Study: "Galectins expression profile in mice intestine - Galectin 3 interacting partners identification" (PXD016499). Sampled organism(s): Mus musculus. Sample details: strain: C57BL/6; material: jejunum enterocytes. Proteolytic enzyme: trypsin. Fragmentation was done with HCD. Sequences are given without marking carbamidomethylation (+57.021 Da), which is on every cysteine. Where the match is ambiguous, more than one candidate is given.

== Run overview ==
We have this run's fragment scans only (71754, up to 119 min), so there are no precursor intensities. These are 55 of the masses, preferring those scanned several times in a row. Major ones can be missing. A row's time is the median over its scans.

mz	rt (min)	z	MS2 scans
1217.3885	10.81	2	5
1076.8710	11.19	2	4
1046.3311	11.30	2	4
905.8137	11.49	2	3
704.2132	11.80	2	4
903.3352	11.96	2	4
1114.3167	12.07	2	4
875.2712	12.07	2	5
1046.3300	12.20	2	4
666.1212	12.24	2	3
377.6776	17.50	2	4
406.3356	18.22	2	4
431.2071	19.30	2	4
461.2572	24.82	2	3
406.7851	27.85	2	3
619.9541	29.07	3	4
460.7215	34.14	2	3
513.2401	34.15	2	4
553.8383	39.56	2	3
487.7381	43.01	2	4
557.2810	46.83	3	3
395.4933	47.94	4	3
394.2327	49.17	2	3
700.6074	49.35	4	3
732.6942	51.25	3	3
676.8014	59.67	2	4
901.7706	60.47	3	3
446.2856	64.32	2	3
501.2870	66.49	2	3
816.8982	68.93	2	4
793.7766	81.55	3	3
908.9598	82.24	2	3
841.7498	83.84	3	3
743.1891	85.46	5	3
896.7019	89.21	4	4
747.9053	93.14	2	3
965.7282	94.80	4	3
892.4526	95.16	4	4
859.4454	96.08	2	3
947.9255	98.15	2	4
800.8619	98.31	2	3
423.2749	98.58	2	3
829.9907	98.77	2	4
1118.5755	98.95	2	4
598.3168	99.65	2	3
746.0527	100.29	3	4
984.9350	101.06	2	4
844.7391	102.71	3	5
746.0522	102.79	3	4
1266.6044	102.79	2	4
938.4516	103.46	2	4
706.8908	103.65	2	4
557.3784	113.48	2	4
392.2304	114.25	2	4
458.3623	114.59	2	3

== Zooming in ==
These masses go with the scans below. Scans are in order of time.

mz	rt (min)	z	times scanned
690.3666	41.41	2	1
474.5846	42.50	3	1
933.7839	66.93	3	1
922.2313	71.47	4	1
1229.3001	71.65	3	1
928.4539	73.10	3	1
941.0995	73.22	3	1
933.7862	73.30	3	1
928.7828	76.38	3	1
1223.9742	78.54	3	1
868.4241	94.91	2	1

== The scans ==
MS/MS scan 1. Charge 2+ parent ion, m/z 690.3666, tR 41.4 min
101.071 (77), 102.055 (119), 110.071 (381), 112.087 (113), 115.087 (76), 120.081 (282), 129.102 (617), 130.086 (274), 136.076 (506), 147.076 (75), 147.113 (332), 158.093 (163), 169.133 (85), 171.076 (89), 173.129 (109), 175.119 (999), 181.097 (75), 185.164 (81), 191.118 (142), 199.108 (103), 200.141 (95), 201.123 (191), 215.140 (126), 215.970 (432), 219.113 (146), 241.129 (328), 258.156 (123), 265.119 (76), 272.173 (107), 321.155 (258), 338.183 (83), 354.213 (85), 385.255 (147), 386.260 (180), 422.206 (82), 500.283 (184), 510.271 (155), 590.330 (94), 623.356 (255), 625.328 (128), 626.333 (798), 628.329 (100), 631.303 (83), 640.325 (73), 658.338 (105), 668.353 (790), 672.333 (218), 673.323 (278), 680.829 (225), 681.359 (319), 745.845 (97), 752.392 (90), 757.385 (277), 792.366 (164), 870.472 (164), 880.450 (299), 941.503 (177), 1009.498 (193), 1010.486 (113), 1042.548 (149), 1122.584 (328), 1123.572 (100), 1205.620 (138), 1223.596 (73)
Peptide candidates:
#1 TRLEQEIATYR (near certain)
Fragment annotation: 101.071 Q immonium, 102.055 E immonium, 112.087 R-17 immonium, 136.076 Y immonium, 158.093 y1-17, 175.119 y1, 241.129 b2-17, 258.156 b2, 265.119 int(TY), 321.155 y2-17, 338.183 y2, 354.213 b3-17, 422.206 y3-17, 500.283 b4, 510.271 y4, 623.356 y5, 681.359 parent-18(2+), 752.392 y6, 757.385 b6, 870.472 b7, 880.450 y7, 941.503 b8, 1009.498 y8, 1042.548 b9, 1122.584 y9, 1205.620 b10

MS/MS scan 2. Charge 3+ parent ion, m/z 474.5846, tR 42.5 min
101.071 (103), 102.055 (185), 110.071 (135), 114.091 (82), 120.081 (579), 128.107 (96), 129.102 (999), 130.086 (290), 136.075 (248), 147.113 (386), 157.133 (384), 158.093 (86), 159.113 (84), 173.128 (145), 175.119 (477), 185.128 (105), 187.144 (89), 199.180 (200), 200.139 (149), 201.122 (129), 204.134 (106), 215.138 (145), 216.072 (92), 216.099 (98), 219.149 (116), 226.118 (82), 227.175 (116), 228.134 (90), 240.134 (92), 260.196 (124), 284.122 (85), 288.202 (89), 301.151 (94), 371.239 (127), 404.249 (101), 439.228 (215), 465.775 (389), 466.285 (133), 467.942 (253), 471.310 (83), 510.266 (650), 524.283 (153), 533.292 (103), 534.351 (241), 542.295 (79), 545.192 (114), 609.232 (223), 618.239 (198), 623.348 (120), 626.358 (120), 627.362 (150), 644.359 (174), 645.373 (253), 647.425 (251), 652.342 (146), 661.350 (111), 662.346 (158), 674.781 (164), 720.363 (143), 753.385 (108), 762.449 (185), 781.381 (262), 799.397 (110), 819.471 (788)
Peptide candidates:
#1 [Acetyl]-TRLEQEIATYR (toss-up)
Fragment annotation: 101.071 Q immonium, 102.055 E immonium, 136.075 Y immonium, 158.093 y1-17, 175.119 y1, 439.228 y3, 510.266 y4, 524.283 b4-18, 542.295 b4, 623.348 y5, 652.342 b5-18, 781.381 b6-18, 799.397 b6

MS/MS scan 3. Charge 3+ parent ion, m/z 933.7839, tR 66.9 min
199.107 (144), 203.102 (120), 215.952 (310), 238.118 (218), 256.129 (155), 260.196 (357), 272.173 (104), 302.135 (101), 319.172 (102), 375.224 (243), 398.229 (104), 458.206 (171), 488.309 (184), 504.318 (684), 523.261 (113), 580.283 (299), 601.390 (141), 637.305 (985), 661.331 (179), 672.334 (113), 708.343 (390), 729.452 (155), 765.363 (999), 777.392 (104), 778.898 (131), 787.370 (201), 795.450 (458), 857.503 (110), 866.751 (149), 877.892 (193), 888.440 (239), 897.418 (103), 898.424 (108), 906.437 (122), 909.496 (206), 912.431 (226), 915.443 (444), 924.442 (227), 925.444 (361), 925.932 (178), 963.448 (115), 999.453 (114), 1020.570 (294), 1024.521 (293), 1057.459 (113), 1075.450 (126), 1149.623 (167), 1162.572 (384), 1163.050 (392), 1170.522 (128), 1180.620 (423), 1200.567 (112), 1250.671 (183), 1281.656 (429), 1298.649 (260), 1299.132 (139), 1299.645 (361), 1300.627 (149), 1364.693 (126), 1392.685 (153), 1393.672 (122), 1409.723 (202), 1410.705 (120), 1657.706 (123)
Peptide candidates:
#1 TTPTGW[Oxidation]TLDQCIQTGVDNPGHPFIK (long shot)
Fragment annotation: 203.102 b2, 238.118 int(PTG-18), 256.129 int(PTG), 260.196 y2, 398.229 y7(2+), 458.206 int(PTGW[Oxidation]), 504.318 y4, 672.334 int(PTGW[Oxidation]TL), 795.450 y7, 909.496 y8, 1024.521 y9, 1163.050 y20-17(2+), 1180.620 y11, 1281.656 y12, 1299.132 y23(2+), 1392.685 y13-17, 1409.723 y13

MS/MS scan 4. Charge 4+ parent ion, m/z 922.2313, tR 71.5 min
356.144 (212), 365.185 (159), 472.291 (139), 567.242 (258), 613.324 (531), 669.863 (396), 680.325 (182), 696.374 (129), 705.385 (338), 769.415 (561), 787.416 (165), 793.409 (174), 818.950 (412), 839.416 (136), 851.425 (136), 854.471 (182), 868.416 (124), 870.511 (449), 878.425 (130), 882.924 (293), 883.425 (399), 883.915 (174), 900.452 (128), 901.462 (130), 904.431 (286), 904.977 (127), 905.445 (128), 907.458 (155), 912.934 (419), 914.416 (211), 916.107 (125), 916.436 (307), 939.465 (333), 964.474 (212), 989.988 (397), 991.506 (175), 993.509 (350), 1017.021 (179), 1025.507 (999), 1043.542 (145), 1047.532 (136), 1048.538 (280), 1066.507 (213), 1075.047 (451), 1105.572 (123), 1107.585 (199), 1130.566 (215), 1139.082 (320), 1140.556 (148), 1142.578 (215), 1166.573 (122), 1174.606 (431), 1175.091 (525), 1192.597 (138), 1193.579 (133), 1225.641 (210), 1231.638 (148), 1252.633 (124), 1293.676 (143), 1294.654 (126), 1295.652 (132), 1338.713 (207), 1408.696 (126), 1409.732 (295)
Peptide candidates:
#1 KQSKPVTTPEEIAQVATISANGDKDIGNIISDAM[Oxidation]K (near certain)
Fragment annotation: 356.144 int(PEE), 365.185 y3, 472.291 b4, 567.242 y5, 613.324 b11(2+), 669.863 b12(2+), 680.325 y6, 696.374 b13-18(2+), 705.385 b13(2+), 769.415 b14(2+), 793.409 y7, 818.950 b15(2+), 839.416 y16(2+), 854.471 b16(2+), 870.511 b8, 882.924 y17(2+), 883.425 y17(2+) iso1, 904.977 b17(2+), 907.458 y8, 939.465 y18(2+), 964.474 y9, 989.988 y19(2+), 993.509 y20-64(2+), 1025.507 y20(2+), 1075.047 y21(2+), 1130.566 y22-17(2+), 1139.082 y22(2+), 1174.606 y23(2+), 1175.091 b23-17(2+), 1192.597 y11, 1225.641 b11, 1295.652 y25(2+), 1338.713 b12, 1408.696 y27(2+)

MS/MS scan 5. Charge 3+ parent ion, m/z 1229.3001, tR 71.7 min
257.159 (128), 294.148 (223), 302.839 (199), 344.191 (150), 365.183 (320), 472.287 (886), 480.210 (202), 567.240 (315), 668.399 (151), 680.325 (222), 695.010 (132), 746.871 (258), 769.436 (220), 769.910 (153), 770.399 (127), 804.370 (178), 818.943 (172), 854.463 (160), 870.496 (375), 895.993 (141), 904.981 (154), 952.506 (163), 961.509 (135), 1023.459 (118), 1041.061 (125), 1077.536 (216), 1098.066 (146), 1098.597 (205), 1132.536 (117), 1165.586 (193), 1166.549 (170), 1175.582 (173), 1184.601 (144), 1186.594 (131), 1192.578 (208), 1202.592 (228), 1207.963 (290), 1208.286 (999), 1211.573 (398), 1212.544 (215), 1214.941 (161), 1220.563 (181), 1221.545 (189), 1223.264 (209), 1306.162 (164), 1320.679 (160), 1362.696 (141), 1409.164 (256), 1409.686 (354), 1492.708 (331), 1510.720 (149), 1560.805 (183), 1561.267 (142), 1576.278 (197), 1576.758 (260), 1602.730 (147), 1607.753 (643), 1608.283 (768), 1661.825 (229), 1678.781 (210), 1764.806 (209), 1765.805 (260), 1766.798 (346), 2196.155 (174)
Same neutral mass as scan 4, at another charge and at about the same time. Recurring here: scan 4's b8, b15(2+), b16(2+), b17(2+), y3, y5, y6 and y11.
Peptide candidates:
#1 KQSKPVTTPEEIAQVATISANGDKDIGNIISDAM[Oxidation]K (very likely)
Fragment annotation: 257.159 b2, 294.148 y2, 344.191 b3, 365.183 y3, 472.287 b4, 480.210 y4, 567.240 y5, 668.399 b6, 680.325 y6, 746.871 y14(2+), 818.943 b15(2+), 854.463 b16(2+), 870.496 b8, 895.993 b17-18(2+), 904.981 b17(2+), 952.506 b18-18(2+), 961.509 b18(2+), 1077.536 y10, 1165.586 y23-18(2+), 1186.594 y34(3+), 1192.578 y11, 1207.963 parent-64(3+), 1320.679 y12, 1492.708 y14, 1764.806 y17, 1765.805 y17 iso1, 1766.798 y17 iso2

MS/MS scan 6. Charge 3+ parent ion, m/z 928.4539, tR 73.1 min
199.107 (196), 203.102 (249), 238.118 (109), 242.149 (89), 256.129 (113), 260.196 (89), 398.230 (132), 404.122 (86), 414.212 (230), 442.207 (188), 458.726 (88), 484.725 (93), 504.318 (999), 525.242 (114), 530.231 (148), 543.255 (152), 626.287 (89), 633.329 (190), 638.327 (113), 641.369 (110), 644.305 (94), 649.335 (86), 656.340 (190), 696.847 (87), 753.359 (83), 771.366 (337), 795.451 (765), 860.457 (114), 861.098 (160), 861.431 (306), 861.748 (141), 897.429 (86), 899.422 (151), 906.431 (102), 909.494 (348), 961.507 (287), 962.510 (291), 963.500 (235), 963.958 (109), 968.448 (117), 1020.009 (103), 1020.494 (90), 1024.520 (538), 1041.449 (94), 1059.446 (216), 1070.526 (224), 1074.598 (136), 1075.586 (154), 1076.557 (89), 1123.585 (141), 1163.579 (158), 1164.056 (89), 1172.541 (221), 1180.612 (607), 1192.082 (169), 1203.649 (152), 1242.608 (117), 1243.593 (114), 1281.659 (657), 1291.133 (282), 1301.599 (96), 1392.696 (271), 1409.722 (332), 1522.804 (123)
Peptide candidates:
#1 TTPTGWTLDQCIQTGVDNPGHPFIK (near certain)
Fragment annotation: 199.107 int(TP), 203.102 b2, 238.118 int(PTG-18), 242.149 int(IQ), 256.129 int(PTG), 260.196 y2, 398.230 y7(2+), 404.122 int(DQC), 442.207 int(PTGW), 504.318 y4, 543.255 int(PTGWT), 626.287 b6-18, 641.369 y5, 644.305 b6, 656.340 int(PTGWTL), 696.847 y13-17(2+), 795.451 y7, 897.429 y16-17(2+), 909.494 y8, 1020.009 y18(2+), 1024.520 y9, 1070.526 y19(2+), 1123.585 y10, 1163.579 y20(2+), 1180.612 y11, 1192.082 y21(2+), 1242.608 y22(2+), 1281.659 y12, 1291.133 y23(2+), 1392.696 y13-17, 1409.722 y13, 1522.804 y14
Probably mixed in: FAAEHTIFASNTSSLQITNIANATTR [z=3] - 633.329 y6, 860.457 y8, 961.507 y9, 1074.598 y10

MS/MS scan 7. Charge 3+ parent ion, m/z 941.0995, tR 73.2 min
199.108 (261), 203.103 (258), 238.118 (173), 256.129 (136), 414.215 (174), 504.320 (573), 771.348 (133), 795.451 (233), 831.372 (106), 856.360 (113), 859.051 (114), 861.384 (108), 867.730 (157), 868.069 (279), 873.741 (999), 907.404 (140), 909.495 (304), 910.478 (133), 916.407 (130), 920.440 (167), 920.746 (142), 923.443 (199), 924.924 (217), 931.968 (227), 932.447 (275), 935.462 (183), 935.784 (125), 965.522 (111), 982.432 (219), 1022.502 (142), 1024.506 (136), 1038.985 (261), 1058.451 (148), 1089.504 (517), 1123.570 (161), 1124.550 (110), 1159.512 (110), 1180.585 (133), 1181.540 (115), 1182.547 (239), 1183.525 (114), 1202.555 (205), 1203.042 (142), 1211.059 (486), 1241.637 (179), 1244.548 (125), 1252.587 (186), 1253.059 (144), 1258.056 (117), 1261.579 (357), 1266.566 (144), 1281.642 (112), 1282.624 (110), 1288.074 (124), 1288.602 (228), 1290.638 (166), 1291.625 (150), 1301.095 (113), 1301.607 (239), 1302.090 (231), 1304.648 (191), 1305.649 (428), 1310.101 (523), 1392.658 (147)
Against scan 6, this peptide measures about 37.94 Da heavier. Shared peaks include that scan's b2, y4, y7, y8, y9, y10 and y12. Shifted by that mass, divided by the ion's charge: that scan's y18(2+) to 1038.985, y19(2+) to 1089.504, y20(2+) to 1182.547, y21(2+) to 1211.059, y22(2+) to 1261.579.
Peptide candidates:
#1 TTPTGWTLDQCIQTGVDNPGHPFIK plus a calcium ion in place of two protons (+37.947 Da), site not determined (very likely)
Fragment annotation: 199.108 int(TP), 203.103 b2, 238.118 int(PTG-18), 256.129 int(PTG), 504.320 y4, 795.451 y7, 873.741 y23(3+), 909.495 y8, 982.432 y17(2+), 1024.506 y9, 1038.985 y18(2+), 1089.504 y19(2+), 1123.570 y10, 1159.512 b21(2+), 1182.547 y20(2+), 1202.555 y21-17(2+), 1211.059 y21(2+), 1252.587 y22-18(2+), 1253.059 y22-17(2+), 1261.579 y22(2+), 1281.642 y12, 1301.095 y23-18(2+), 1301.607 y23-17(2+), 1310.101 y23(2+)

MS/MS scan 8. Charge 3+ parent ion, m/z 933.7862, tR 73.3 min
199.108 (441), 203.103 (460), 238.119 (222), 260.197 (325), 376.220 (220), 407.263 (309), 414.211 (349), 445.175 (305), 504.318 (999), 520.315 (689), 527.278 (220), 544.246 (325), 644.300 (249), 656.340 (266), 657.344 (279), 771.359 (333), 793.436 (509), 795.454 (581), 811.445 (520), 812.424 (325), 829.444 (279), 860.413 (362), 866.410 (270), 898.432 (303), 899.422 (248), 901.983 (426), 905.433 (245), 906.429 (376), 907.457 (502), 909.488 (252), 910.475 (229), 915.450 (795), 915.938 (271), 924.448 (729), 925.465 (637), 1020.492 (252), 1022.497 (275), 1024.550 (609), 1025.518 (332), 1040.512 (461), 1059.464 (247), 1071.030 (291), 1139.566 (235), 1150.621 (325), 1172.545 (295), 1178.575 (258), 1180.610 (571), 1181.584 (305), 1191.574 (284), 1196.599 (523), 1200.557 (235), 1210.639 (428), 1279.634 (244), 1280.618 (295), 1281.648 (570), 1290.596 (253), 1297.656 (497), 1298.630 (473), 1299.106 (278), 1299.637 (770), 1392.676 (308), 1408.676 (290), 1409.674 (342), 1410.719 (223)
Peptide candidates:
#1 TTPTGWTLDQCIQTGVDNP[Oxidation]GHPFIK (long shot)
#2 TTPTGWTLDQCIQTGVDNPGH[Oxidation]PFIK (long shot)
Same sequence; the site is what is uncertain.
Fragment annotation, taking the likeliest candidate: 203.103 b2, 260.197 y2, 407.263 y3, 504.318 y4, 644.300 b6, 656.340 int(PTGWTL), 811.445 y7, 905.433 y16-17(2+), 1022.497 y9-18, 1040.512 y9, 1139.566 y10, 1178.575 y11-18, 1191.574 y21-17(2+), 1196.599 y11, 1279.634 y12-18, 1280.618 y12-17, 1290.596 y23-17(2+), 1297.656 y12, 1299.106 y23(2+), 1408.676 y13-17, 1409.674 y13-17 iso1

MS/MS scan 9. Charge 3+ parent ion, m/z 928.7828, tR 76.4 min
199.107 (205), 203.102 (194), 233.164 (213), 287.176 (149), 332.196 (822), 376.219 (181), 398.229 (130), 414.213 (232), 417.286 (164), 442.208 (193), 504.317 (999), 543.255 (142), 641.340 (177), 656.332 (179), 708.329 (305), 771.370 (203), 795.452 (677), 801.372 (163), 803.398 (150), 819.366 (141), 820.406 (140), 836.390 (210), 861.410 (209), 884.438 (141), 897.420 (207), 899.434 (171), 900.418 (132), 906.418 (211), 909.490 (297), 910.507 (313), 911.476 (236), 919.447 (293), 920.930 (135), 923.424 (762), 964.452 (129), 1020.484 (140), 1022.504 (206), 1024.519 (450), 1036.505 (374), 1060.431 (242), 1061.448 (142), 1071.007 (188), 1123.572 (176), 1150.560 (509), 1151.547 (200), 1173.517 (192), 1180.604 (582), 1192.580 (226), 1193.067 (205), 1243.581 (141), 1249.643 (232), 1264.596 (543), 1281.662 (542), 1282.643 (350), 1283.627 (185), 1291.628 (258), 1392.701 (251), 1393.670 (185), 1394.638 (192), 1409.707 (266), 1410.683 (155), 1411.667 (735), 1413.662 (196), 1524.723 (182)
Compared with scan 6, the neutral mass is about 0.99 Da heavier. The peaks in common include scan 6's y7, y7(2+), y8, y9, y10, y11, y12 and y13. Moved by the same mass, divided by the ion's charge: that scan's y18(2+) to 1020.484, y19(2+) to 1071.007, y21(2+) to 1192.580, y23(2+) to 1291.628.
Peptide candidates:
#1 TTPTGWTLDQ[Deamidated]CIQTGVDNPGHPFIK (toss-up)
#2 TTPTGWTLDQCIQ[Deamidated]TGVDNPGHPFIK (long shot)
Same sequence; the site is what is uncertain.
Fragment annotation, taking the likeliest candidate: 203.102 b2, 398.229 y7(2+), 442.208 int(PTGW), 504.317 y4, 543.255 int(PTGWT), 641.340 y12(2+), 795.452 y7, 861.410 y23(3+), 897.420 y16-18(2+), 909.490 y8, 1020.484 y18(2+), 1024.519 y9, 1071.007 y19(2+), 1123.572 y10, 1180.604 y11, 1192.580 y21(2+), 1281.662 y12, 1291.628 y23(2+), 1392.701 y13-17, 1409.707 y13

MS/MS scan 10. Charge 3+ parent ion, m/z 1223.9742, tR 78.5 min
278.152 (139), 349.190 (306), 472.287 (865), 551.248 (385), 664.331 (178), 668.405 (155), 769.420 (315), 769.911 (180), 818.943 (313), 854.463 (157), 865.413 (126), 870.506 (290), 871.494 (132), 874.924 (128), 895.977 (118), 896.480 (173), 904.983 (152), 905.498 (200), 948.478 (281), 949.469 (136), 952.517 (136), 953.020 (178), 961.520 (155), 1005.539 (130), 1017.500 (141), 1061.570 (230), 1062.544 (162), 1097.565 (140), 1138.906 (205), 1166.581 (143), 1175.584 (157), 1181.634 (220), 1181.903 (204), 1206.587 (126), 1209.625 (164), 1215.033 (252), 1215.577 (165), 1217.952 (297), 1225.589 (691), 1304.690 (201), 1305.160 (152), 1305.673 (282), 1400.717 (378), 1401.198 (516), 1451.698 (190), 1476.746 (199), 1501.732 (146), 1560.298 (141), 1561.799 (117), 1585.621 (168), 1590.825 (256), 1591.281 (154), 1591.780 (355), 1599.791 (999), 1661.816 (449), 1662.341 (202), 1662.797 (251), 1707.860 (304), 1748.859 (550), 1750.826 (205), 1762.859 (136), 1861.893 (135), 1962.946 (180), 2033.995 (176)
Relative to scan 5, this peptide measures about 15.98 Da lighter. The peaks in common include that scan's b4, b6, b8, b15(2+), b16(2+), b17(2+) and b18(2+). Moved by the same mass: scan 5's y5 to 551.248, y6 to 664.331, y10 to 1061.570, y12 to 1304.690, y14 to 1476.746.
Peptide candidates:
#1 KQSKPVTTPEEIAQVATISANGDKDIGNIISDAMK (near certain)
Fragment annotation: 278.152 y2, 349.190 y3, 472.287 b4, 551.248 y5, 664.331 y6, 668.405 b6, 769.420 b14(2+), 818.943 b15(2+), 854.463 b16(2+), 870.506 b8, 874.924 y17(2+), 895.977 b17-18(2+), 896.480 b17-17(2+), 904.983 b17(2+), 948.478 y9, 952.517 b18-18(2+), 953.020 b18-17(2+), 961.520 b18(2+), 1017.500 y20(2+), 1061.570 y10, 1166.581 y23(2+), 1217.952 parent-18(3+), 1304.690 y12, 1305.160 b25(2+), 1305.673 b25(2+) iso1, 1400.717 y27(2+), 1476.746 y14, 1501.732 y29(2+), 1590.825 y31-18(2+), 1591.281 y31-17(2+), 1591.780 y31-17(2+) iso1, 1599.791 y31(2+), 1661.816 y16, 1748.859 y17, 1762.859 y34-17(2+), 1962.946 y19, 2033.995 y20

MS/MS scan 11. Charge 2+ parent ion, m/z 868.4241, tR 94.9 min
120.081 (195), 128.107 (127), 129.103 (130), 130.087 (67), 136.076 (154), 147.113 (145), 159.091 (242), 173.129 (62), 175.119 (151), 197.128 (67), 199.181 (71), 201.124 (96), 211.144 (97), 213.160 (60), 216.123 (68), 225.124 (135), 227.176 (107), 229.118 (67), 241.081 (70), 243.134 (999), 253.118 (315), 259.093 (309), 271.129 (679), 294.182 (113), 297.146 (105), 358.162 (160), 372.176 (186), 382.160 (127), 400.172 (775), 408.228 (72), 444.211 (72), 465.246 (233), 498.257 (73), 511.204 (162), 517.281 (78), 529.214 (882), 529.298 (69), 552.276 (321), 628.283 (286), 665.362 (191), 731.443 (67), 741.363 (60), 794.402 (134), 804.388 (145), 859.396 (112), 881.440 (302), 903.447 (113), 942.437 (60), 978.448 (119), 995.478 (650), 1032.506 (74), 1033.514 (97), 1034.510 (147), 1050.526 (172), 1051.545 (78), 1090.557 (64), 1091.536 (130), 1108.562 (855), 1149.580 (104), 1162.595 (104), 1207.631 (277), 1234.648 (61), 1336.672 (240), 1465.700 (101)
Peptide candidates:
#1 [Acetyl]-DLEEVLNSELSGNFK (likely)
Fragment annotation: 120.081 F immonium, 129.103 y1-18, 130.087 y1-17, 147.113 y1, 173.129 int(LS-28), 201.124 int(LS), 213.160 int(VL), 229.118 int(EV), 241.081 int(EE-18), 243.134 a2, 253.118 b2-18, 259.093 int(EE), 271.129 b2, 294.182 y2, 358.162 int(EEV), 372.176 a3, 382.160 b3-18, 400.172 b3, 408.228 y3, 444.211 int(LNSE), 465.246 y4, 511.204 b4-18, 529.214 b4, 552.276 y5, 628.283 b5, 665.362 y6, 741.363 b6, 794.402 y7, 881.440 y8, 942.437 b8, 978.448 y9-17, 995.478 y9, 1090.557 y10-18, 1091.536 y10-17, 1108.562 y10, 1207.631 y11, 1336.672 y12

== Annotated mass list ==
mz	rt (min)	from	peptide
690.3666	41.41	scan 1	TRLEQEIATYR
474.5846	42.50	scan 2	[Acetyl]-TRLEQEIATYR (only a guess)
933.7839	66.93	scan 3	TTPTGW[Oxidation]TLDQCIQTGVDNPGHPFIK (only a guess)
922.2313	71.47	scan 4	KQSKPVTTPEEIAQVATISANGDKDIGNIISDAM[Oxidation]K
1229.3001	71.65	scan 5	KQSKPVTTPEEIAQVATISANGDKDIGNIISDAM[Oxidation]K
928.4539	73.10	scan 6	TTPTGWTLDQCIQTGVDNPGHPFIK
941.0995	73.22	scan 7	TTPTGWTLDQCIQTGVDNPGHPFIK and a calcium ion in place of two protons (+37.947 Da), position not fixed by the fragments
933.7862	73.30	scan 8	TTPTGWTLDQCIQTGVDNP[Oxidation]GHPFIK (only a guess)
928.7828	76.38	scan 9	TTPTGWTLDQ[Deamidated]CIQTGVDNPGHPFIK (site uncertain)
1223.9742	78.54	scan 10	KQSKPVTTPEEIAQVATISANGDKDIGNIISDAMK
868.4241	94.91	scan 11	[Acetyl]-DLEEVLNSELSGNFK (uncertain)